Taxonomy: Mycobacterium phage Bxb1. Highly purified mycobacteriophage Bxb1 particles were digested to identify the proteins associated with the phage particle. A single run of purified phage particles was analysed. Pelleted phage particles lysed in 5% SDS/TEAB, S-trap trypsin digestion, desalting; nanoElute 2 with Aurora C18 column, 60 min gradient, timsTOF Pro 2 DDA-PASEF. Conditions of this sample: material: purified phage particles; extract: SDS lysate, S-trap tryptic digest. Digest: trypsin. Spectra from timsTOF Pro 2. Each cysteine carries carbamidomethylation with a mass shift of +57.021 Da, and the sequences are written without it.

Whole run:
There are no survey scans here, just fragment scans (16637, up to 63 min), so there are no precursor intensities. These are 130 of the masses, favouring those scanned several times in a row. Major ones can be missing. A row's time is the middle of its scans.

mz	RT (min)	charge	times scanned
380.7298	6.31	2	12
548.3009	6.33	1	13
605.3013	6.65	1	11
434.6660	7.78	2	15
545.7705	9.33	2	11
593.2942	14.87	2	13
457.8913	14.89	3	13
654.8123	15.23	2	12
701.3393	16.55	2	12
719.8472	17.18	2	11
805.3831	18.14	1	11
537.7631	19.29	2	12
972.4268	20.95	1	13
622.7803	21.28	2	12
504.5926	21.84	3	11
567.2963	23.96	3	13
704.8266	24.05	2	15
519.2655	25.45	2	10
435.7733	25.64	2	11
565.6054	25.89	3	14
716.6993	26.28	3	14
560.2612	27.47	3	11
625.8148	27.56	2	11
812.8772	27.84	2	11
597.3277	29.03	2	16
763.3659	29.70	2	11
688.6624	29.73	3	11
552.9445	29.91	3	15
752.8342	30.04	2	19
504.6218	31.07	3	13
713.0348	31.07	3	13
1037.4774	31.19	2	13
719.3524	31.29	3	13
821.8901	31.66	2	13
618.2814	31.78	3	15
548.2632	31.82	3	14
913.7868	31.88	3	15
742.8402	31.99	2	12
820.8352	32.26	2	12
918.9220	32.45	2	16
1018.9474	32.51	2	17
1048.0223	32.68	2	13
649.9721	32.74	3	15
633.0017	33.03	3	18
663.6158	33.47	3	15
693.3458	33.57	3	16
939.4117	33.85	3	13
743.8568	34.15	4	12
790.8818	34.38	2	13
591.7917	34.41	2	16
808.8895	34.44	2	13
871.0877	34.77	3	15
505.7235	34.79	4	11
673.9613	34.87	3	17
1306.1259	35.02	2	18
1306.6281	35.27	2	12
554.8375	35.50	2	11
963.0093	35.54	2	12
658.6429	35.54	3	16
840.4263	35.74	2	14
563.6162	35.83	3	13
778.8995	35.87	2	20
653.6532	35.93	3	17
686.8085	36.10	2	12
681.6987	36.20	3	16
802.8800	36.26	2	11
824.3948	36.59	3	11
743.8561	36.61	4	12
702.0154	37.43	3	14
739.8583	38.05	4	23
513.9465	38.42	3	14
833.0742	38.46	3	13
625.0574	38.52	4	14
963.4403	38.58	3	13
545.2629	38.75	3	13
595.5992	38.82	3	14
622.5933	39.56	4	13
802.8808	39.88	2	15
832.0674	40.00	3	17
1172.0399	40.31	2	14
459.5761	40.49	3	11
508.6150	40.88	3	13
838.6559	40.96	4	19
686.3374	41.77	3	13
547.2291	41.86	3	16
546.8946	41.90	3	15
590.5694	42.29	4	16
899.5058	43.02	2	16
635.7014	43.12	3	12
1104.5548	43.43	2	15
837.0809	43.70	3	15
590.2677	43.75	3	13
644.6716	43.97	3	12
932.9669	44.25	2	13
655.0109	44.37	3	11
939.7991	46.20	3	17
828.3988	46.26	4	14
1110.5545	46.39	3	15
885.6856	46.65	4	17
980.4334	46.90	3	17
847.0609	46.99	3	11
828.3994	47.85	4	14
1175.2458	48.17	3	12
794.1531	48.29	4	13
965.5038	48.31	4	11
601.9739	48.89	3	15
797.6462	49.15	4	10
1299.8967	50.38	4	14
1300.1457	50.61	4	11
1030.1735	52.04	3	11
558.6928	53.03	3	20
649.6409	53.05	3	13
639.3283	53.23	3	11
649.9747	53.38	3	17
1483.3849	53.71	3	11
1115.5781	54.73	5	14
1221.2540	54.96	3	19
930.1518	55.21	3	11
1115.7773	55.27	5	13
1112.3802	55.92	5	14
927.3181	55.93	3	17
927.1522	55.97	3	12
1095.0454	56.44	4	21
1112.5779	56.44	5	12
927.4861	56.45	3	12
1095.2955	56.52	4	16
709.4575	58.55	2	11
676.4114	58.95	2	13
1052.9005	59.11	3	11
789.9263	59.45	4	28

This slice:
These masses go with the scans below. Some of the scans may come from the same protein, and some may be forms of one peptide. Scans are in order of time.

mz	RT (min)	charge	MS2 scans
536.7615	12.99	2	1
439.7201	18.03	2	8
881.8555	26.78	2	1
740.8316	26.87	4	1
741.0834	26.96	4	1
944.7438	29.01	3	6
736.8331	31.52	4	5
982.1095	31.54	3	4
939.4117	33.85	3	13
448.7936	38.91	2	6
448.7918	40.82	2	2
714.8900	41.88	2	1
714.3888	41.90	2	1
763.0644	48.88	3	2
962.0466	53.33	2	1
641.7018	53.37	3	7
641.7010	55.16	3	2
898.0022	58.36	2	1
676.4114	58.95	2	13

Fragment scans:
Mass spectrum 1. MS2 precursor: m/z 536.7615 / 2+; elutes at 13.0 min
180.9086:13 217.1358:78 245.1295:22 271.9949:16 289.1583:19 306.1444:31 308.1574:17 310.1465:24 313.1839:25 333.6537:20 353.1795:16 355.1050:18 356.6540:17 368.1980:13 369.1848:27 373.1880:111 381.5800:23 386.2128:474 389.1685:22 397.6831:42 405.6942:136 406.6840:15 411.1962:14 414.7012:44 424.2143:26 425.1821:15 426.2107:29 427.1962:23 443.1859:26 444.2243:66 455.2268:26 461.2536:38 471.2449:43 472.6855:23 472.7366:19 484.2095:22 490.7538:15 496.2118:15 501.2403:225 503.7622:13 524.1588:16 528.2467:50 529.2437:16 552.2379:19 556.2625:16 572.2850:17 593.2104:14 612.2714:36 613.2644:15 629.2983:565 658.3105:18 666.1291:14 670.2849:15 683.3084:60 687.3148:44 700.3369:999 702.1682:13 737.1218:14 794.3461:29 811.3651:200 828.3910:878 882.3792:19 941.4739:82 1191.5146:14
Best hit: MLQAQDPNR (prob. 99%)
Peak assignments: {"y6": 700.3369, "y7": 828.3910, "y5": 629.2983, "y3": 386.2128, "y4": 501.2403, "y7-17": 811.3651, "y7-18^2": 405.6942, "b3": 373.1880, "y8": 941.4739, "a2": 217.1358, "b4": 444.2243, "y6-17": 683.3084, "prec-17^2": 528.2467, "y7^2": 414.7012, "b6": 687.3148, "y8^2": 471.2449, "y5-17": 612.2714, "y5-18^2": 306.1444, "b4-18": 426.2107, "y3-17": 369.1848, "QAQD internal": 443.1859, "LQA internal": 313.1839, "b4-17": 427.1962, "b2": 245.1295, "y4-17": 484.2095, "y2": 289.1583, "b5": 572.2850, "b6-17": 670.2849}

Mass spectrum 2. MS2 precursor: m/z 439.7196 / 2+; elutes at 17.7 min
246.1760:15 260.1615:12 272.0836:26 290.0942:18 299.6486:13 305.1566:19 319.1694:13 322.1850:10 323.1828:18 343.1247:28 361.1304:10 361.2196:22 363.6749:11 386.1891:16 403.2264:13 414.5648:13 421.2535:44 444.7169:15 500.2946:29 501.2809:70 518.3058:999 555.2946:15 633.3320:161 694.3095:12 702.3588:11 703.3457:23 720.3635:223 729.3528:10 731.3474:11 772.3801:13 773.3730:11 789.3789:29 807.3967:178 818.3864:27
Best hit: ASSDPVFR (prob. 99%)
Peak assignments: {"y4": 518.3058, "y6": 720.3635, "y7": 807.3967, "y5": 633.3320, "y4-17": 501.2809, "y3": 421.2535, "y7-18": 789.3789, "y4-18": 500.2946, "b4-18": 343.1247, "y2-17": 305.1566, "SSD internal": 290.0942, "y6-18": 702.3588, "b4": 361.1304, "y2": 322.1850}

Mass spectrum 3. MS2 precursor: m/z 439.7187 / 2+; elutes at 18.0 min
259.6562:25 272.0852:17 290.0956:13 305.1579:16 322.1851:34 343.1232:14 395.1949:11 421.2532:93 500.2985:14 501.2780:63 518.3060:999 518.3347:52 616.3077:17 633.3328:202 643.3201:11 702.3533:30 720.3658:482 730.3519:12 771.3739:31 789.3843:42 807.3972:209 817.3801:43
Same precursor as scan 2 and at about the same time. Shared peaks include that scan's y2, y3, y4, y5, y6 and y7.
Best hit: ASSDPVFR (prob. 99%)
Peak assignments: {"y4": 518.3060, "y6": 720.3658, "y7": 807.3972, "y5": 633.3328, "y3": 421.2532, "y4-17": 501.2780, "y7-18": 789.3843, "y2": 322.1851, "y6-18": 702.3533, "y4^2": 259.6562, "y5-17": 616.3077, "SSD-18 internal": 272.0852, "y2-17": 305.1579, "y4-18": 500.2985, "b4-18": 343.1232, "SSD internal": 290.0956, "y7-18^2": 395.1949}

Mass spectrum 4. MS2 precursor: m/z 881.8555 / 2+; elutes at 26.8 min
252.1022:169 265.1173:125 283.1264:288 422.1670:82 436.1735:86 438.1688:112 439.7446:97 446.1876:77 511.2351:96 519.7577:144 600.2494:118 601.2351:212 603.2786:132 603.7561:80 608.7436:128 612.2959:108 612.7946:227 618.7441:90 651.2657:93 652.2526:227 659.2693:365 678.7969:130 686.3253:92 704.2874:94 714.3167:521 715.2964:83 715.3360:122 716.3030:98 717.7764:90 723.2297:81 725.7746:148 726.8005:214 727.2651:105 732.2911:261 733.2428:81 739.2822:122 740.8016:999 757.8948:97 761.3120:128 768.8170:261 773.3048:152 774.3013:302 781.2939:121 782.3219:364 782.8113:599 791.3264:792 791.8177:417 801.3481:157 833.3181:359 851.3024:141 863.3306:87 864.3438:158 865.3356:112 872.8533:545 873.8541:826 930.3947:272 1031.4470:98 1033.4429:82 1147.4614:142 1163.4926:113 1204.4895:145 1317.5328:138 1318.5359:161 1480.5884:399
Best hit: NHEGYLSETDGNYTY (prob. 99%)
Peak assignments: {"b13^2": 740.8016, "b14^2": 791.3264, "b14-17^2": 782.8113, "prec-18^2": 872.8533, "b6": 714.3167, "b13": 1480.5884, "b12^2": 659.2693, "b14-18^2": 782.3219, "y7": 833.3181, "y2": 283.1264, "b8": 930.3947, "y6": 732.2911, "b5": 601.2351, "b12+i": 1318.5359, "b7": 801.3481, "b12": 1317.5328, "y2-18": 265.1173, "b4": 438.1688, "b9": 1031.4470, "a6": 686.3253, "y3": 446.1876}

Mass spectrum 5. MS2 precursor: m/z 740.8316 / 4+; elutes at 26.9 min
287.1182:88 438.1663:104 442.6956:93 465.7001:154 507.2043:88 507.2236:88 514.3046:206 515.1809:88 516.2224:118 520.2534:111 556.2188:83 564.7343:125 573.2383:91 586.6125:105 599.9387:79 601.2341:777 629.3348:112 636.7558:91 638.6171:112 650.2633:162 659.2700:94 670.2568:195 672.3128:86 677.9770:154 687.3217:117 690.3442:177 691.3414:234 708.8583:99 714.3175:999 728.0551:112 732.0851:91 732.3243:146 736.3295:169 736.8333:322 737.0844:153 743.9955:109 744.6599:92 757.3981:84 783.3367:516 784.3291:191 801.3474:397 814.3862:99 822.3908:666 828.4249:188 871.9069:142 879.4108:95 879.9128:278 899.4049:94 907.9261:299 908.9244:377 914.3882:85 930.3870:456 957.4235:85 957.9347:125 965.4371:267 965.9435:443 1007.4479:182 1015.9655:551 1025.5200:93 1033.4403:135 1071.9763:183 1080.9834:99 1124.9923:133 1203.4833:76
Relative to scan 4, this peptide measures about 1197.60 Da heavier. The peaks in common include scan 4's b4, b5, b6, b7, b8 and b12^2.
Best hit: NHEGYLSETDGNYTYM(+15.99)LQAQDPNRK (prob. 99%)
Peak assignments: {"b6": 714.3175, "b5": 601.2341, "y13^2": 822.3908, "y17^2": 1015.9655, "b7-18": 783.3367, "b8": 930.3870, "y16^2+i": 965.9435, "b7": 801.3474, "y15^2": 907.9261, "y16^2": 965.4371, "y4": 514.3046, "b7-17": 784.3291, "y7": 828.4249, "y18-17^2": 1071.9763, "y17-17^2": 1007.4479, "y11^2": 690.3442, "prec-18^4": 736.3295, "b12-18^2": 650.2633, "b8^2": 465.7001, "b10-18^2": 564.7343, "b9^2": 516.2224, "y5": 629.3348, "y14^3": 586.6125, "b4": 438.1663, "y14^2": 879.4108, "b12^2": 659.2700, "y15-17^2": 899.4049, "a5": 573.2383, "b9-18^2": 507.2236, "y6": 757.3981, "b11": 1203.4833}

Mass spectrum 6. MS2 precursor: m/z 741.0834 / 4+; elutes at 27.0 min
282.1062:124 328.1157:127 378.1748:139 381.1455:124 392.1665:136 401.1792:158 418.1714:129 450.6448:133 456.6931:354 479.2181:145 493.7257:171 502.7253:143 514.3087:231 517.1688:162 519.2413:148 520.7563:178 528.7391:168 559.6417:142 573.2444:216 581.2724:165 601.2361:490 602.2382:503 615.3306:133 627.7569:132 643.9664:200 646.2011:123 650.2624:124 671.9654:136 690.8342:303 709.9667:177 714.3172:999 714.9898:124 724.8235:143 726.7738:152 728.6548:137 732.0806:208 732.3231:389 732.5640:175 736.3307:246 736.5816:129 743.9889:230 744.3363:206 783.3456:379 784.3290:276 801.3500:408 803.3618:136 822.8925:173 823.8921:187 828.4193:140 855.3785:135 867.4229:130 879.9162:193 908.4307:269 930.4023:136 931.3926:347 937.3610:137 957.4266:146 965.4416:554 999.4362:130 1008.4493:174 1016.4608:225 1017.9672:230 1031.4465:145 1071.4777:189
Best hit: NHEGYLSETDGNYTYM(+15.99)LQAQDPNRK via the M+1 peak (prob. 70%); or NHEGYLSETDGNYTYM(+15.99)LQ(+0.98)AQDPNRK (prob. 15%)
A deamidated peptide is hard to tell from a heavier isotope of the unmodified one.
Peak assignments under the best match: {"b6": 714.3172, "y16^2": 965.4416, "b11^2": 602.2382, "b5": 601.2361, "b7": 801.3500, "b7-18": 783.3456, "b8-18^2": 456.6931, "b7-17": 784.3290, "prec-18^4": 736.3307, "y4": 514.3087, "a5": 573.2444, "y16^3": 643.9664, "y18-18^2": 1071.4777, "b7^2": 401.1792, "b9": 1031.4465, "y7": 828.4193, "b16-18^2": 937.3610, "b8": 930.4023, "prec-17^4": 736.5816, "b3": 381.1455, "b12-18^2": 650.2624}

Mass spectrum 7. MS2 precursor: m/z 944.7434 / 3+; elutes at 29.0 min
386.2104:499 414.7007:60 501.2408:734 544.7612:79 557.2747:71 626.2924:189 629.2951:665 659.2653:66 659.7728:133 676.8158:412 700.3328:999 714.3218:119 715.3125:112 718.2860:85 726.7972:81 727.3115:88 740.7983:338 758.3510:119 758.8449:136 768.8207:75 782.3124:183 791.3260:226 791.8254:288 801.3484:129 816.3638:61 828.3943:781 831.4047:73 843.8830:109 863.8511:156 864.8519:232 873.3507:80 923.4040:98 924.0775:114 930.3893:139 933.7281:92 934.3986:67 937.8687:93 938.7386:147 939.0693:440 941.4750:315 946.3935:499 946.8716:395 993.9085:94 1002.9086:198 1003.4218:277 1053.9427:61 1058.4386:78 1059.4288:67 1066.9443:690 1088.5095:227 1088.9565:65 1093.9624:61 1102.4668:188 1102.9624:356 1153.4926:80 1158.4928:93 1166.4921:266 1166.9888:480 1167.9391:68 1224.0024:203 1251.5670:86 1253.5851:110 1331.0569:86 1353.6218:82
Compared with scan 5, this peptide measures about 128.09 Da lighter. Recurring here: scan 5's b6, b7, b8 and b12^2. Moved by the same mass, divided by the ion's charge: scan 5's y4 to 386.2104 (y3 here), y5 to 501.2408 (y4 here), y6 to 629.2951 (y5 here), y7 to 700.3328 (y6 here), y11^2 to 626.2924 (y10^2 here).
Best hit: NHEGYLSETDGNYTYM(+15.99)LQAQDPNR (prob. 99%)
Peak assignments: {"y6": 700.3328, "y7": 828.3943, "y4": 501.2408, "b18^2": 1066.9443, "y5": 629.2951, "y3": 386.2104, "b20^2+i": 1166.9888, "prec-17^3": 939.0693, "y11^2": 676.8158, "b19^2+i": 1102.9624, "b13^2": 740.7983, "y8": 941.4750, "b14^2+i": 791.8254, "b20^2": 1166.4921, "y9": 1088.5095, "b14^2": 791.3260, "b21^2": 1224.0024, "b17^2": 1002.9086, "y10^2": 626.2924, "b19^2": 1102.4668, "b14-18^2": 782.3124, "b15-18^2": 863.8511, "prec-18^3": 938.7386, "b8": 930.3893, "b7": 801.3484, "b6": 714.3218, "y12^2": 758.3510, "y14^2": 843.8830, "prec-64^3": 923.4040, "b17-18^2": 993.9085, "b16-17^2": 937.8687, "y10": 1251.5670, "y9^2": 544.7612, "b18-17^2": 1058.4386, "b12^2": 659.2653, "b19-17^2": 1093.9624, "y7^2": 414.7007}

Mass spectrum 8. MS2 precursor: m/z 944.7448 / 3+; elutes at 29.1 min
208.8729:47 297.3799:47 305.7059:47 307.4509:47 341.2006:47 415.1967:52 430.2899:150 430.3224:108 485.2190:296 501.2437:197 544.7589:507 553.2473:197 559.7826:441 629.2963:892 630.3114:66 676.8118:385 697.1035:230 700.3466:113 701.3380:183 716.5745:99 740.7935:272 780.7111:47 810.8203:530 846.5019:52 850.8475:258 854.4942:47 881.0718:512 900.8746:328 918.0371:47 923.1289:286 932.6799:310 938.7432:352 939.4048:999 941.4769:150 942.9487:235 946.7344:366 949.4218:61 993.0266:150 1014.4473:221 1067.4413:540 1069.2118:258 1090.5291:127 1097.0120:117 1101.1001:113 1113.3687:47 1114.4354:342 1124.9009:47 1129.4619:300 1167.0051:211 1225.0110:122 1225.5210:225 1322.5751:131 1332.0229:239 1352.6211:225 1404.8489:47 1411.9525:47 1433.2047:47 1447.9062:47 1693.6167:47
Same precursor as scan 7 and at about the same time. Recurring here: scan 7's b13^2, y4, y5, y6, y8, y9^2 and y11^2.
Best hit: NHEGYLSETDGNYTYM(+15.99)LQAQDPNR (prob. 90%)
Peak assignments: {"y5": 629.2963, "y9^2": 544.7589, "y11^2": 676.8118, "prec-18^3": 938.7432, "b13^2": 740.7935, "y11": 1352.6211, "y4": 501.2437, "y8": 941.4769, "y6": 700.3466}

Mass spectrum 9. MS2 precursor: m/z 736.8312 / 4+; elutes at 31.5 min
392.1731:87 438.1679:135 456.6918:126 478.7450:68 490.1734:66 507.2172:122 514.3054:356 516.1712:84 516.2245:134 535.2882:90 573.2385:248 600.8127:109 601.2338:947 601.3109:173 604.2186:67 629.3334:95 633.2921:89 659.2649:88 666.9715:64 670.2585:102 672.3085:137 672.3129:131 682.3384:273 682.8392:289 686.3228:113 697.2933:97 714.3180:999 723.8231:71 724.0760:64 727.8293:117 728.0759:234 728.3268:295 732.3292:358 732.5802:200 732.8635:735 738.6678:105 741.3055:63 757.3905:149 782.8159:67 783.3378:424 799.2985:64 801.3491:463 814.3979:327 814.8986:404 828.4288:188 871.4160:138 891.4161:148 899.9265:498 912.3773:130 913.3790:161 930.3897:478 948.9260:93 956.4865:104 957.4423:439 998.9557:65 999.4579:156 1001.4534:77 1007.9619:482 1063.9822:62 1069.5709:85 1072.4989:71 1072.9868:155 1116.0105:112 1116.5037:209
Against scan 5, this peptide measures about 16.00 Da lighter. The peaks in common include that scan's b7, b8, b9^2, b12^2, y4, y5, y6 and y7. Moved by the same mass, divided by the ion's charge: scan 5's y11^2 to 682.3384, y13^2 to 814.3979, y14^2 to 871.4160, y15^2 to 899.9265, y16^2 to 957.4423.
Best hit: NHEGYLSETDGNYTYMLQAQDPNRK (prob. 99%)
Peak assignments: {"b6": 714.3180, "b5": 601.2338, "y12^2": 732.8635, "y15^2": 899.9265, "y17^2": 1007.9619, "b8": 930.3897, "b7": 801.3491, "y16^2": 957.4423, "b7-18": 783.3378, "y13^2+i": 814.8986, "prec-18^4": 732.3292, "y4": 514.3054, "y13^2": 814.3979, "y11^2+i": 682.8392, "y11^2": 682.3384, "a5": 573.2385, "y19^2+i": 1116.5037, "prec-17^4": 732.5802, "y7": 828.4288, "y17-17^2": 999.4579, "y6": 757.3905, "y15-17^2": 891.4161, "y14^2": 871.4160, "b4": 438.1679, "b9^2": 516.2245, "y17^3": 672.3129, "b8-18": 912.3773, "b8-18^2": 456.6918, "b9-18^2": 507.2172, "a6": 686.3228, "y19^2": 1116.0105, "y10^2": 600.8127, "y8": 956.4865, "b6-17": 697.2933, "y5": 629.3334, "y16-17^2": 948.9260, "y9^2": 535.2882, "b12^2": 659.2649, "b7-18^2": 392.1731, "y9": 1069.5709, "y8^2": 478.7450, "b14-17^2": 782.8159, "y17-18^2": 998.9557, "y18-17^2": 1063.9822}

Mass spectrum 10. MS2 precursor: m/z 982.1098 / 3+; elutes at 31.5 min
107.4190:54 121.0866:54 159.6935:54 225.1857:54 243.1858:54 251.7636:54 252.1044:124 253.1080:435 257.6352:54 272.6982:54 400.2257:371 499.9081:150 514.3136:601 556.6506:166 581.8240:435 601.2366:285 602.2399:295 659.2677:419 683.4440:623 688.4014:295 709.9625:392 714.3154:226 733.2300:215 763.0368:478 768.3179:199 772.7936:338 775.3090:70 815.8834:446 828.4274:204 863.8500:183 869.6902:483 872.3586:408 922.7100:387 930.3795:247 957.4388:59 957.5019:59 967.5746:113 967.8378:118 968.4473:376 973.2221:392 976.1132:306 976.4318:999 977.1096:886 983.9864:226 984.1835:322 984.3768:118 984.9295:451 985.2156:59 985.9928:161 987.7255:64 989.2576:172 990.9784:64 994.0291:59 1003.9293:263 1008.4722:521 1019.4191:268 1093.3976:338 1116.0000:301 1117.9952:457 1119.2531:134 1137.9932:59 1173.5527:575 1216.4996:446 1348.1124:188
The same neutral mass as scan 9, in a different charge state and at about the same time. Shared peaks include that scan's b5, b6, b8, b12^2, y4, y7, y16^2 and y19^2.
Best hit: NHEGYLSETDGNYTYMLQAQDPNRK (prob. 90%)
Peak assignments: {"prec-17^3": 976.4318, "y4": 514.3136, "b12^2": 659.2677, "y3-17": 400.2257, "prec-18^3": 976.1132, "y19^2": 1116.0000, "b11^2": 602.2399, "b5": 601.2366, "b8": 930.3795, "b6": 714.3154, "y7": 828.4274, "b15-18^2": 863.8500, "b2": 252.1044, "y16^2": 957.4388}

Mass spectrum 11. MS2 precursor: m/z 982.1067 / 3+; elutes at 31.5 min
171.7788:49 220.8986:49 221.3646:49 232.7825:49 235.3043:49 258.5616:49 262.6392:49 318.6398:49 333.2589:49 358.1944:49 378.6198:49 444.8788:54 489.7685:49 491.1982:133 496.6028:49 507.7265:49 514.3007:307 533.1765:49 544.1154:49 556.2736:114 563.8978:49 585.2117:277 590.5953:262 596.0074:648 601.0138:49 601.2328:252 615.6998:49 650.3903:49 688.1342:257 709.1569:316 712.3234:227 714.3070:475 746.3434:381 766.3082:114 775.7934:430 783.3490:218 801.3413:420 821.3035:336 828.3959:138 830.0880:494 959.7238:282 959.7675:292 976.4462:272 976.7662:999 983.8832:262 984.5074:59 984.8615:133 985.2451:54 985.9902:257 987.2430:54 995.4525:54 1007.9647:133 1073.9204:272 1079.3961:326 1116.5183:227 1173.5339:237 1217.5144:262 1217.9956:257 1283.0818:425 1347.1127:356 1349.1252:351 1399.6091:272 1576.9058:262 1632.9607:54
The same neutral mass as scan 9, at another charge and at about the same time. The peaks in common include that scan's b5, b6, b7, y4 and y17^2.
Best hit: NHEGYLSETDGNYTYMLQAQDPNRK (prob. 90%)
Peak assignments: {"b6": 714.3070, "b7": 801.3413, "y23^2": 1347.1127, "y4": 514.3007, "prec-17^3": 976.4462, "b24^2": 1399.6091, "b5": 601.2328, "b7-18": 783.3490, "y17^2": 1007.9647}

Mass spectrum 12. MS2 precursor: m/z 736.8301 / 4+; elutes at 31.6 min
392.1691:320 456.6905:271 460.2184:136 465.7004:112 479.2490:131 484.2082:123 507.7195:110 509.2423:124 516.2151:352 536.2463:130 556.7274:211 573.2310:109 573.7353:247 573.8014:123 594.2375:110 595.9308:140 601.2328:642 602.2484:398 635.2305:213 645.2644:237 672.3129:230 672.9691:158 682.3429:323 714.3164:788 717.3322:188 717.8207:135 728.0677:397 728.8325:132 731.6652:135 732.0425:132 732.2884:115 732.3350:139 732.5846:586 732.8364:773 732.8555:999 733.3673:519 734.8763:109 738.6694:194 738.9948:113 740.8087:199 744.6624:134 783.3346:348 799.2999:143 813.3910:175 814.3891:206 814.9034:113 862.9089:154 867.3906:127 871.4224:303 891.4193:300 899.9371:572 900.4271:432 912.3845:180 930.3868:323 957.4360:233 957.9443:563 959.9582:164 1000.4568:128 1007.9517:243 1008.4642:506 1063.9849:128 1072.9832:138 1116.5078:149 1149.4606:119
Same precursor as scan 9 and at about the same time. The peaks in common include scan 9's y11^2, y12^2, y13^2, y14^2, y15^2, y16^2, y17^2 and y17^3.
Best hit: NHEGYLSETDGNYTYMLQAQDPNRK (prob. 90%)
Peak assignments: {"y12^2": 732.8555, "b6": 714.3164, "prec-17^4+i": 732.8364, "b5": 601.2328, "prec-17^4": 732.5846, "y15^2": 899.9371, "b11^2": 602.2484, "b9^2": 516.2151, "b7-18": 783.3346, "y11^2": 682.3429, "b8": 930.3868, "b7-18^2": 392.1691, "y14^2": 871.4224, "y15-17^2": 891.4193, "b8-18^2": 456.6905, "b10^2": 573.7353, "y17^2": 1007.9517, "y16^2": 957.4360, "y17^3": 672.3129, "y13^2": 814.3891, "b13^2": 740.8087, "b8-18": 912.3845, "y14-17^2": 862.9089, "prec-18^4": 732.3350, "y18-17^2": 1063.9849, "TYML internal": 509.2423, "b13-17^2": 732.2884, "b8^2": 465.7004, "b9-17^2": 507.7195}

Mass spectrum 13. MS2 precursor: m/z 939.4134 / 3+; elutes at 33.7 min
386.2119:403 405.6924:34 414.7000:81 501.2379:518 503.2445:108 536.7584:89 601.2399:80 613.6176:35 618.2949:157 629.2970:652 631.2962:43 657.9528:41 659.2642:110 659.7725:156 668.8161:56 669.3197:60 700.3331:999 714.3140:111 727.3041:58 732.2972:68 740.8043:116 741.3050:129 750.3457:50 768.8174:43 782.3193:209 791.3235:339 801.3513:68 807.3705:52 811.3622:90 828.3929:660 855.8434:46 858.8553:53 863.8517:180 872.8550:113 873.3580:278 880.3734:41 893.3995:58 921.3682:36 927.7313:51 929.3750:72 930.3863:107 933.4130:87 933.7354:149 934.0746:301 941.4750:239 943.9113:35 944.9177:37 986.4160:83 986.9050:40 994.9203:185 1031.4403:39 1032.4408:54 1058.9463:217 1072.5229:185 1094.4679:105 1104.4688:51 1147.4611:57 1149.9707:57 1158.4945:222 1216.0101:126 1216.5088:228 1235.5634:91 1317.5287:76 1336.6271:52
Relative to scan 7, this peptide measures about 15.99 Da lighter. The peaks in common include that scan's b14^2, y3, y4, y5, y6, y7, y7^2 and y8. Moved by the same mass, divided by the ion's charge: that scan's b17^2 to 994.9203, b18^2 to 1058.9463, b19^2 to 1094.4679, b20^2 to 1158.4945, b21^2 to 1216.0101.
Best hit: NHEGYLSETDGNYTYMLQAQDPNR (prob. 99%)
Peak assignments: {"y6": 700.3331, "y7": 828.3929, "y5": 629.2970, "y4": 501.2379, "y3": 386.2119, "b14^2": 791.3235, "prec-17^3+i": 934.0746, "y8": 941.4750, "b21^2+i": 1216.5088, "b20^2": 1158.4945, "b18^2": 1058.9463, "b14-18^2": 782.3193, "b17^2": 994.9203, "y9": 1072.5229, "b15-18^2": 863.8517, "y10^2": 618.2949, "prec-17^3": 933.7354, "b13^2+i": 741.3050, "b21^2": 1216.0101, "b13^2": 740.8043, "b15^2": 872.8550, "b6": 714.3140, "b12^2": 659.2642, "b8": 930.3863, "b19^2": 1094.4679, "y10": 1235.5634, "y7-17": 811.3622, "y9^2": 536.7584, "prec-18^3": 933.4130, "b17-17^2": 986.4160, "y7^2": 414.7000, "b5": 601.2399, "b12": 1317.5287, "b16-18^2": 929.3750, "b7": 801.3513, "b13-17^2": 732.2972, "y11^2+i": 669.3197, "y15^2": 893.3995, "b20-17^2": 1149.9707, "y11^2": 668.8161, "y13^2": 807.3705, "y11": 1336.6271, "y12^2": 750.3457, "b9": 1031.4403, "y16^2": 943.9113, "y7-18^2": 405.6924}

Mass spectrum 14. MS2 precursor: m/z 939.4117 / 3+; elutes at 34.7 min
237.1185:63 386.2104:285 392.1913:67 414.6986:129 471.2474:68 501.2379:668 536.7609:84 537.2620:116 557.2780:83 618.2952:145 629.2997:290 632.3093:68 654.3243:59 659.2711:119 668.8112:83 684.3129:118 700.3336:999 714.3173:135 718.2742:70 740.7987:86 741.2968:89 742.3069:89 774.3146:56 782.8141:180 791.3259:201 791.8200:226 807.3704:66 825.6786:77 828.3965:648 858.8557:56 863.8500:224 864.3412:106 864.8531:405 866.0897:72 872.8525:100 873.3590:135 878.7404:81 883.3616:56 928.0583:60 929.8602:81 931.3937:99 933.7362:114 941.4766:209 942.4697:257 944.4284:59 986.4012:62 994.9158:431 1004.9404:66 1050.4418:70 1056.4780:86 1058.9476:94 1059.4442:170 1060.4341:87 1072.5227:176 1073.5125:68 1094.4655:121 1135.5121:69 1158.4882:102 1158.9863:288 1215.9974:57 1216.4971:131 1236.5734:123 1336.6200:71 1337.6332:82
Same precursor as scan 13. Recurring here: that scan's y7^2, y8, y9, y9^2, y10^2, y11, y11^2 and y13^2.
Best hit: NHEGYLSETDGNYTYMLQAQDPNR (prob. 99%)
Peak assignments: {"y6": 700.3336, "y4": 501.2379, "y7": 828.3965, "b17^2": 994.9158, "y5": 629.2997, "y3": 386.2104, "b15-18^2": 863.8500, "y8": 941.4766, "b14^2": 791.3259, "b14-17^2": 782.8141, "y9": 1072.5227, "b18^2+i": 1059.4442, "y10^2": 618.2952, "b6": 714.3173, "b15^2+i": 873.3590, "b21^2+i": 1216.4971, "y7^2": 414.6986, "b19^2": 1094.4655, "b12^2": 659.2711, "prec-17^3": 933.7362, "b15-17^2": 864.3412, "b20^2": 1158.4882, "b15^2": 872.8525, "b18^2": 1058.9476, "b13^2+i": 741.2968, "b13^2": 740.7987, "y9^2": 536.7609, "y11^2": 668.8112, "y11+i": 1337.6332, "b16-17^2": 929.8602, "y11": 1336.6200, "b18-17^2": 1050.4418, "y8^2": 471.2474, "y13^2": 807.3704, "b17-17^2": 986.4012, "b21^2": 1215.9974}

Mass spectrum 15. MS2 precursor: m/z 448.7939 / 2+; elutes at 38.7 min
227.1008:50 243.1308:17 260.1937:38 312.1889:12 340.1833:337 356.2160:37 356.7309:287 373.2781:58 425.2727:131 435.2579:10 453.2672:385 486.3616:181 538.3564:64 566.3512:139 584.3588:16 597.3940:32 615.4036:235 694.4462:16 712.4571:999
Best hit: AIPELLIK (prob. 99%)
Peak assignments: {"y6": 712.4571, "IPEL internal": 453.2672, "IPE internal": 340.1833, "y6^2": 356.7309, "y5": 615.4036, "y4": 486.3616, "PELLI internal": 566.3512, "y3": 373.2781, "PE internal": 227.1008, "y2": 260.1937, "ELL internal": 356.2160, "y5-18": 597.3940, "EL internal": 243.1308, "y6-18": 694.4462}

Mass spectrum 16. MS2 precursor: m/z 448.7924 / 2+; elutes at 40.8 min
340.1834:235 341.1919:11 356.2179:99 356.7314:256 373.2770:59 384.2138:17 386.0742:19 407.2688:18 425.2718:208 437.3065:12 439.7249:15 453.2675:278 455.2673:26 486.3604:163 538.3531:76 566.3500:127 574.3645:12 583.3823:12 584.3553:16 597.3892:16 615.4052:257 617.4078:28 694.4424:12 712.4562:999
Same precursor as scan 15, but 2 min later. Shared peaks include that scan's y3, y4, y5, y6 and y6^2.
Best hit: AIPELLIK (prob. 99%)
Peak assignments: {"y6": 712.4562, "IPEL internal": 453.2675, "y5": 615.4052, "y6^2": 356.7314, "IPE internal": 340.1834, "y4": 486.3604, "PELLI internal": 566.3500, "ELL internal": 356.2179, "y3": 373.2770, "y5-18": 597.3892, "y6-18": 694.4424}

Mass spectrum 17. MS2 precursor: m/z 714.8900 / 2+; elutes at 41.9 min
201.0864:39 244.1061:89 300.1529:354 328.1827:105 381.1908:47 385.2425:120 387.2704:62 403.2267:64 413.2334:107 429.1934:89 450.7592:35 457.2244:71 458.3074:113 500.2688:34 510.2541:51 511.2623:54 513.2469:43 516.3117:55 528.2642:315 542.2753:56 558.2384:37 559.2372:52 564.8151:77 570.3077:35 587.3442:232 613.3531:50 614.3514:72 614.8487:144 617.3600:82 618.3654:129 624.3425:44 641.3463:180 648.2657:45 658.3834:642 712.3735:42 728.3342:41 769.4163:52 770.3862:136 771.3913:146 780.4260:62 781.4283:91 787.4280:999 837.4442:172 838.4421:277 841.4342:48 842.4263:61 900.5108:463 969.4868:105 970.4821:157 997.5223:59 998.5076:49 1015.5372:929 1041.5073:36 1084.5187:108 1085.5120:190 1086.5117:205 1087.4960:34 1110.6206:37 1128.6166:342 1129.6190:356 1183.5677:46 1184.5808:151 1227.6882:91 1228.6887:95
Best hit: AEVIDIEAEAVLR via the M+1 peak (prob. 99%)
Peak assignments: {"y7": 787.4280, "y9": 1015.5372, "y6": 658.3834, "y8": 900.5108, "y10+i": 1129.6190, "b3": 300.1529, "y10": 1128.6166, "b5": 528.2642, "y5": 587.3442, "b6": 641.3463, "b7+i": 771.3913, "y11^2+i": 614.8487, "b7": 770.3862, "a4": 385.2425, "y4": 458.3074, "b4": 413.2334, "VID internal": 328.1827, "y11+i": 1228.6887, "y11": 1227.6882, "DIEA internal": 429.1934, "y10^2": 564.8151, "y11^2": 614.3514, "EVID internal": 457.2244, "y3": 387.2704, "y9-18": 997.5223, "b5-18+i": 511.2623, "y7-18": 769.4163, "b5-18": 510.2541, "a6": 613.3531, "y9-17": 998.5076, "b8": 841.4342, "b2": 201.0864, "y10-18": 1110.6206, "b10": 1041.5073, "y8^2": 450.7592, "a5": 500.2688}

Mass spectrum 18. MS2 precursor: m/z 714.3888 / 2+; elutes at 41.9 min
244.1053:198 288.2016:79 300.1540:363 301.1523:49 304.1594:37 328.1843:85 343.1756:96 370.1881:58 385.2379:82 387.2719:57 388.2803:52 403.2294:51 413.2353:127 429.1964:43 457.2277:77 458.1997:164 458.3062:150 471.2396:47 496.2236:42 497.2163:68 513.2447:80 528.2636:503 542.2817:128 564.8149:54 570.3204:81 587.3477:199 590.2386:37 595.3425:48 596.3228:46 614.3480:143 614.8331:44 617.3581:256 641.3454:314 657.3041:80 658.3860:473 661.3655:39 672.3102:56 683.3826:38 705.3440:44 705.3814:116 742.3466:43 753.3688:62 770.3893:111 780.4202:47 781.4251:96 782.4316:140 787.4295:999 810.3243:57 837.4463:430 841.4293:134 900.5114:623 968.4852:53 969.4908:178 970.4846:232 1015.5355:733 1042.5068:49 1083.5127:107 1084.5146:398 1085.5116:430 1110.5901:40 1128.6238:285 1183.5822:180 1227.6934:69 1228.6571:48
Best hit: AEVIDIEAEAVLR (prob. 99%)
Peak assignments: {"y7": 787.4295, "y9": 1015.5355, "y8": 900.5114, "b5": 528.2636, "y6": 658.3860, "b3": 300.1540, "b6": 641.3454, "y10": 1128.6238, "y5": 587.3477, "y4": 458.3062, "y11^2": 614.3480, "b8": 841.4293, "b4": 413.2353, "prec-18^2": 705.3814, "b7": 770.3893, "VID internal": 328.1843, "y5-17": 570.3204, "y2": 288.2016, "EVID internal": 457.2277, "y11": 1227.6934, "y3": 387.2719, "y10^2": 564.8149, "IDIE internal": 471.2396, "DIEA internal": 429.1964}
Probably co-isolated: GWVDMGYTIVER [z=2] - b2 244.1053, y2 304.1594, b3 343.1756, y3 403.2294, b4 458.1997, y5 617.3581, y6 780.4202, y7 837.4463, y8 968.4852, y9 1083.5127

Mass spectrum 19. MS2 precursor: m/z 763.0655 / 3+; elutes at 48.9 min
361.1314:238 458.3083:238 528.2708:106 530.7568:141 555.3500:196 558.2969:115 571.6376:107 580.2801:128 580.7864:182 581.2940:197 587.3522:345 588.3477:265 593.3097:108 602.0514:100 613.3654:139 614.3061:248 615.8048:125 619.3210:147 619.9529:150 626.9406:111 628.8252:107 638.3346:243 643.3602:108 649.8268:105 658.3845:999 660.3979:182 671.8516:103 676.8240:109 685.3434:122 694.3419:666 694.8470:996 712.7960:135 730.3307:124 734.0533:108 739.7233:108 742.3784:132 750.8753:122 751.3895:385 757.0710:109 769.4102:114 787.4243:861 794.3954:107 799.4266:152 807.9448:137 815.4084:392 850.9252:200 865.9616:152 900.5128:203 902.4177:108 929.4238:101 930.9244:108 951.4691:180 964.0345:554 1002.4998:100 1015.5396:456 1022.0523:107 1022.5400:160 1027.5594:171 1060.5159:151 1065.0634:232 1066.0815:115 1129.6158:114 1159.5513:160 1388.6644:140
Against scan 18, the neutral mass is about 859.41 Da heavier. Recurring here: that scan's y4, y5, y6, y7, y8 and y9. Moved by the same mass: scan 18's b3 to 1159.5513 (b11 here).
Best hit: ASSDPVFRAEVIDIEAEAVLR (prob. 99%)
Peak assignments: {"y6": 658.3845, "b13^2+i": 694.8470, "y7": 787.4243, "b13^2": 694.3419, "y17^2": 964.0345, "y9": 1015.5396, "b15^2": 815.4084, "y5": 587.3522, "b4": 361.1314, "y4": 458.3083, "y19^2": 1065.0634, "y8": 900.5128, "b16^2": 850.9252, "b11^2+i": 580.7864, "b11": 1159.5513, "y15^2": 865.9616, "b10": 1060.5159, "b10^2": 530.7568, "b14-17^2": 742.3784, "b11^2": 580.2801, "b13-18^2": 685.3434, "b14^2": 750.8753, "y7-18": 769.4102, "prec-18^3": 757.0710}

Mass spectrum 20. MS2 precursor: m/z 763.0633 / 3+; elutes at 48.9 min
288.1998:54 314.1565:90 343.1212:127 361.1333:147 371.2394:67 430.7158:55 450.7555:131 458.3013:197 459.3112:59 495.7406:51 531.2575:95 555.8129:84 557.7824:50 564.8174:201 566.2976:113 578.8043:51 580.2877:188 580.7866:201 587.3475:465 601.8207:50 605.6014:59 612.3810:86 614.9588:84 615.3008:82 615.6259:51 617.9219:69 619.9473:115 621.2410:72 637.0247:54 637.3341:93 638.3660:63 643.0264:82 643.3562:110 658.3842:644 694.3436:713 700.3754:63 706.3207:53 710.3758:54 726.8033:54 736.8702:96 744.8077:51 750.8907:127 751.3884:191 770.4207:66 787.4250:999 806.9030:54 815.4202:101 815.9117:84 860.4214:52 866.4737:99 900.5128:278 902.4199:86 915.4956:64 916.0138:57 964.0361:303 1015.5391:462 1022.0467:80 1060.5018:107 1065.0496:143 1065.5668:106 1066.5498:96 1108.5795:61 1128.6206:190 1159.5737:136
The same precursor as scan 19 and at about the same time. Recurring here: that scan's y4, y5, y6, y7, y8, y9, y17^2 and y19^2.
Best hit: ASSDPVFRAEVIDIEAEAVLR (prob. 99%)
Peak assignments: {"y7": 787.4250, "b13^2": 694.3436, "y6": 658.3842, "y5": 587.3475, "y9": 1015.5391, "y17^2": 964.0361, "y8": 900.5128, "y10^2": 564.8174, "b11^2+i": 580.7866, "y4": 458.3013, "b14^2+i": 751.3884, "y10": 1128.6206, "b11^2": 580.2877, "b4": 361.1333, "y19^2": 1065.0496, "b11": 1159.5737, "y8^2": 450.7555, "b4-18": 343.1212, "b14^2": 750.8907, "b10": 1060.5018, "b15^2": 815.4202, "y10-18^2": 555.8129, "y16^2": 915.4956, "PVFRAE internal": 700.3754, "y20^2": 1108.5795, "b8^2": 430.7158, "y2": 288.1998, "b15-17^2": 806.9030, "y19^3": 710.3758, "b8": 860.4214}

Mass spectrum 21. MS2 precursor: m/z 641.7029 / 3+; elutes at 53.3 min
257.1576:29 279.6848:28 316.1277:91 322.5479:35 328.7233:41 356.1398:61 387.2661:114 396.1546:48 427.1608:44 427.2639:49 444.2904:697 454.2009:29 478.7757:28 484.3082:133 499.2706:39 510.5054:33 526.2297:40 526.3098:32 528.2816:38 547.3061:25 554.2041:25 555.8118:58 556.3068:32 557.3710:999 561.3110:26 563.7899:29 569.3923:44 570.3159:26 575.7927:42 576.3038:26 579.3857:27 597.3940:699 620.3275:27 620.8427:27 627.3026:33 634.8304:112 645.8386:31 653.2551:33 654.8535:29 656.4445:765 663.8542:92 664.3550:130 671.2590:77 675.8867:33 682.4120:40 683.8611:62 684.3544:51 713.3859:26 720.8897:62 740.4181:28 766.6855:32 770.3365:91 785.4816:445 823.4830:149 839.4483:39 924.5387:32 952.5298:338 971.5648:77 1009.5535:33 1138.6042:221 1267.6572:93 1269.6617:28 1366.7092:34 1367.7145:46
Best hit: KLEILPEEWEVLGIVR (prob. 99%)
Peak assignments: {"y5": 557.3710, "y6": 656.4445, "b5": 597.3940, "y4": 444.2904, "y7": 785.4816, "b8": 952.5298, "b9": 1138.6042, "b7": 823.4830, "b4": 484.3082, "y11^2+i": 664.3550, "y3": 387.2661, "b10": 1267.6572, "y11^2": 663.8542, "EW internal": 316.1277, "PEEWE internal": 671.2590, "y8": 971.5648, "b11^2": 683.8611, "PEE internal": 356.1398, "y4-17": 427.2639, "b11+i": 1367.7145, "y6^2": 328.7233, "WEVL internal": 528.2816, "b11": 1366.7092, "a8": 924.5387, "y2-17": 257.1576, "y11-18^2": 654.8535, "b5-18": 579.3857}

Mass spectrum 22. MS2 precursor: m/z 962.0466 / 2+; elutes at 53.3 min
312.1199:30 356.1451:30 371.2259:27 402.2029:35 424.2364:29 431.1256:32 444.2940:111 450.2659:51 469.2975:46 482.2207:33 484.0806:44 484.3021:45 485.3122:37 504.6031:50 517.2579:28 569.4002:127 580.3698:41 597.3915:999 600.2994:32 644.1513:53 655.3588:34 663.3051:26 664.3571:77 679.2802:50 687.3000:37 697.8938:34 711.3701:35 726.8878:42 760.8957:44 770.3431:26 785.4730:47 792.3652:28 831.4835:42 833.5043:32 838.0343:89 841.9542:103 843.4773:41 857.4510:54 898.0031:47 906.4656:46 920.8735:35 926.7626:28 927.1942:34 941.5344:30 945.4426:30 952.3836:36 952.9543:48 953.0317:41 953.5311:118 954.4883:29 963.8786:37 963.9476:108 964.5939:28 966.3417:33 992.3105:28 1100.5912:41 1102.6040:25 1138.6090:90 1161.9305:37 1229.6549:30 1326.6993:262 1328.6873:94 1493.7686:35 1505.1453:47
Same neutral mass as scan 21, at another charge and at about the same time. Recurring here: that scan's b5, b9, y4 and y7.
Best hit: KLEILPEEWEVLGIVR (prob. 90%)
Peak assignments: {"b5": 597.3915, "y11": 1326.6993, "a5": 569.4002, "prec-17^2": 953.5311, "y4": 444.2940, "b9": 1138.6090, "y7": 785.4730, "y15^2": 898.0031, "LEIL internal": 469.2975, "y9": 1100.5912, "b5-17": 580.3698, "prec-18^2": 953.0317, "PEE internal": 356.1451, "y10": 1229.6549, "b3": 371.2259}

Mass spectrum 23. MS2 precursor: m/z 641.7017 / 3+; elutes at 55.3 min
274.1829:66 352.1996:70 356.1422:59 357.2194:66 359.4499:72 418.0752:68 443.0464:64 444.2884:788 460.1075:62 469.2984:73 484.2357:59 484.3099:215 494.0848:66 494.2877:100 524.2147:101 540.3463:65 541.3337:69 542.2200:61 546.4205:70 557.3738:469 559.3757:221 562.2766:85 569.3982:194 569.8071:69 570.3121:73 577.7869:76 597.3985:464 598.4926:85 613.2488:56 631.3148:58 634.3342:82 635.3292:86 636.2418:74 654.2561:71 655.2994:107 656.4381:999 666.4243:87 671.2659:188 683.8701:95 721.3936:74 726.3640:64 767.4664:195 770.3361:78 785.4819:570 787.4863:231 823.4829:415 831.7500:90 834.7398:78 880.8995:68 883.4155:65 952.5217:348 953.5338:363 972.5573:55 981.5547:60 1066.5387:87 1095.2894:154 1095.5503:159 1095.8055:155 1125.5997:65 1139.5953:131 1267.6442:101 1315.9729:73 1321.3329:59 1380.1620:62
Same precursor as scan 21, but 2 min later. The peaks in common include that scan's b7, b8, b10, b11^2, y4, y5, y6 and y7.
Best hit: KLEILPEEWEVLGIVR (prob. 99%)
Peak assignments: {"y6": 656.4381, "y4": 444.2884, "y7": 785.4819, "y5": 557.3738, "b5": 597.3985, "b7": 823.4829, "y8-18": 953.5338, "b8": 952.5217, "b4": 484.3099, "y7-18": 767.4664, "a5": 569.3982, "PEEWE internal": 671.2659, "b10": 1267.6442, "b11^2": 683.8701, "b10^2": 634.3342, "LEIL internal": 469.2984, "b9^2+i": 570.3121, "b9^2": 569.8071, "y2": 274.1829, "y5-17": 540.3463, "PEEW internal": 542.2200, "PEE internal": 356.1422}

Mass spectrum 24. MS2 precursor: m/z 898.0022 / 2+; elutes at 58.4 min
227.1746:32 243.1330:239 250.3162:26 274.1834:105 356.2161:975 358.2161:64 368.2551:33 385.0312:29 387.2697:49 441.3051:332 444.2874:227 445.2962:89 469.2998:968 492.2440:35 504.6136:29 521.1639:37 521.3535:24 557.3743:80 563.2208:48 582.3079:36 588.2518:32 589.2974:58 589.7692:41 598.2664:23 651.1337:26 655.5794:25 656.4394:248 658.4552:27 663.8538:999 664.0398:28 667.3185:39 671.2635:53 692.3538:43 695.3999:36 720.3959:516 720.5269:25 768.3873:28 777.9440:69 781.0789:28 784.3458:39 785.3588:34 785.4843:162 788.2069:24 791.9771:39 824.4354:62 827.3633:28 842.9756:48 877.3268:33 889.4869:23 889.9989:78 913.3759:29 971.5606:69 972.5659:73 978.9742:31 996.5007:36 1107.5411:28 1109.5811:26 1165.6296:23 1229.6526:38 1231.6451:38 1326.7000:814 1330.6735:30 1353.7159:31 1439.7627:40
Compared with scan 22, the neutral mass is about 128.09 Da lighter. Recurring here: that scan's y4, y7, y10 and y11. Shifted by that mass: that scan's b3 to 243.1330 (b2 here), b5 to 469.2998 (b4 here).
Best hit: LEILPEEWEVLGIVR (prob. 99%)
Peak assignments: {"y11^2": 663.8538, "b3": 356.2161, "b4": 469.2998, "y11": 1326.7000, "y12^2": 720.3959, "a4": 441.3051, "y6": 656.4394, "b2": 243.1330, "y4": 444.2874, "y7": 785.4843, "y2": 274.1834, "y5": 557.3743, "y8+i": 972.5659, "y8": 971.5606, "b7": 824.4354, "PEEWE internal": 671.2635, "y3": 387.2697, "y10": 1229.6526, "b6": 695.3999, "IL internal": 227.1746, "prec-17^2": 889.4869}

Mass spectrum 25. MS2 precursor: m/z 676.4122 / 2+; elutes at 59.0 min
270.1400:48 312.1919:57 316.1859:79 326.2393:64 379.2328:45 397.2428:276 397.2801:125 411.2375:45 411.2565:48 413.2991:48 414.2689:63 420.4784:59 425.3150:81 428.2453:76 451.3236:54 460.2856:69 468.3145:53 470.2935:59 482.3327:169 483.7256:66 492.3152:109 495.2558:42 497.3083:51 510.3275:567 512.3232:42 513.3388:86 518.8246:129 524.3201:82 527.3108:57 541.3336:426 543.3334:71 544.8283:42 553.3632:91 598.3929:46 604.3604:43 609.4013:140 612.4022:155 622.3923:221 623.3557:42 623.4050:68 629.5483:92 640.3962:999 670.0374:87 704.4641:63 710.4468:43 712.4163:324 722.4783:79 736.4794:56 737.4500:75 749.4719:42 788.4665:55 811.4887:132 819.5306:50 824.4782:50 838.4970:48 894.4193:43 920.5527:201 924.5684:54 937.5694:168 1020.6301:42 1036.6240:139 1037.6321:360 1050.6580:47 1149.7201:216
Best hit: SGLGILVPTVVLPS (prob. 99%)
Peak assignments: {"b7": 640.3962, "PTVVL internal": 510.3275, "b6": 541.3336, "y10": 1037.6321, "y7": 712.4163, "y4-18": 397.2428, "b7-18": 622.3923, "b12": 1149.7201, "b10": 937.5694, "a7": 612.4022, "b11": 1036.6240, "y8": 811.4887, "LGIL internal": 397.2801, "a6": 513.3388, "y3": 316.1859, "b5": 428.2453, "b8": 737.4500, "ILV internal": 326.2393, "y9": 924.5684, "LVPT internal": 411.2565, "b9": 838.4970}

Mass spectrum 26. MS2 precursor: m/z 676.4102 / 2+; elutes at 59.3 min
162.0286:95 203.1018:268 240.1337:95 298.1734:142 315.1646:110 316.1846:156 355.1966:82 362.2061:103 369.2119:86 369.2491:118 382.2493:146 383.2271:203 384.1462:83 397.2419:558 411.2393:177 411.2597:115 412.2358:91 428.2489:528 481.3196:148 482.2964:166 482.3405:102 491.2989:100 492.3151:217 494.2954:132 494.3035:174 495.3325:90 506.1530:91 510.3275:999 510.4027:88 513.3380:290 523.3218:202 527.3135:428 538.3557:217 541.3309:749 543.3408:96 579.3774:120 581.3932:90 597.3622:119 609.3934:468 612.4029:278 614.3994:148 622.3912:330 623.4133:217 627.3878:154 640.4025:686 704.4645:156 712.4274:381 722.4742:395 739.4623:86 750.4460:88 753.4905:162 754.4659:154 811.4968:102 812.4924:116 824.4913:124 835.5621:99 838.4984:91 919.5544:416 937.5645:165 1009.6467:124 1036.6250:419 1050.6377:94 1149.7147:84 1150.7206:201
The same precursor as scan 25 and at about the same time. The peaks in common include scan 25's b7, b9, b10, b11, b12, y3, y7 and y8.
Best hit: SGLGILVPTVVLPS (prob. 99%)
Peak assignments: {"PTVVL internal": 510.3275, "b6": 541.3309, "b7": 640.4025, "y4-18": 397.2419, "b5": 428.2489, "b11": 1036.6250, "b10-18": 919.5544, "y7": 712.4274, "b7-18": 622.3912, "a6": 513.3380, "a7": 612.4029, "y2": 203.1018, "b6-18": 523.3218, "b10": 937.5645, "y3": 316.1846, "y3-18": 298.1734, "y6-18": 597.3622, "LVPT internal": 411.2597, "b4": 315.1646, "y8": 811.4968, "b3-18": 240.1337, "b9": 838.4984, "b12": 1149.7147}

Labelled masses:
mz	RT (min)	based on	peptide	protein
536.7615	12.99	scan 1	MLQAQDPNR	Head-to-tail adaptor (Q9B0A6)
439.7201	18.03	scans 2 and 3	ASSDPVFR	Head-to-tail adaptor (Q9B0A6)
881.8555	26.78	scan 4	NHEGYLSETDGNYTY	Head-to-tail adaptor (Q9B0A6)
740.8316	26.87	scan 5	NHEGYLSETDGNYTYM(+15.99)LQAQDPNRK	Head-to-tail adaptor (Q9B0A6)
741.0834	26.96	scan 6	NHEGYLSETDGNYTYM(+15.99)LQAQDPNRK via the M+1 peak (uncertain)	Head-to-tail adaptor (Q9B0A6)
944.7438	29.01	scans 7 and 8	NHEGYLSETDGNYTYM(+15.99)LQAQDPNR	Head-to-tail adaptor (Q9B0A6)
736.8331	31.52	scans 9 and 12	NHEGYLSETDGNYTYMLQAQDPNRK	Head-to-tail adaptor (Q9B0A6)
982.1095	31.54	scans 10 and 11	NHEGYLSETDGNYTYMLQAQDPNRK	Head-to-tail adaptor (Q9B0A6)
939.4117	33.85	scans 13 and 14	NHEGYLSETDGNYTYMLQAQDPNR	Head-to-tail adaptor (Q9B0A6)
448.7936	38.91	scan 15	AIPELLIK	Head-to-tail adaptor (Q9B0A6)
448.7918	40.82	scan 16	AIPELLIK	Head-to-tail adaptor (Q9B0A6)
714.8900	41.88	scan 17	AEVIDIEAEAVLR via the M+1 peak	Head-to-tail adaptor (Q9B0A6)
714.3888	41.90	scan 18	AEVIDIEAEAVLR	Head-to-tail adaptor (Q9B0A6)
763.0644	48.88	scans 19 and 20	ASSDPVFRAEVIDIEAEAVLR	Head-to-tail adaptor (Q9B0A6)
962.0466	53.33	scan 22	KLEILPEEWEVLGIVR	Head-to-tail adaptor (Q9B0A6)
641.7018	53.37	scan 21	KLEILPEEWEVLGIVR	Head-to-tail adaptor (Q9B0A6)
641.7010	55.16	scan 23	KLEILPEEWEVLGIVR	Head-to-tail adaptor (Q9B0A6)
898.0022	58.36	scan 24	LEILPEEWEVLGIVR	Head-to-tail adaptor (Q9B0A6)
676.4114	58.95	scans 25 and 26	SGLGILVPTVVLPS	Head-to-tail adaptor (Q9B0A6)

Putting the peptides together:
- Scans 1, 2, 3, 4, 5, 6, 7, 8, 9, 10, 11, 12, 13, 14, 15, 16, 17, 18, 19, 20, 21, 22, 23, 24, 25 and 26: 11 peptides of Head-to-tail adaptor (15, Q9B0A6). These scans cover residues 40-68 and 72-125 of its 125 residues.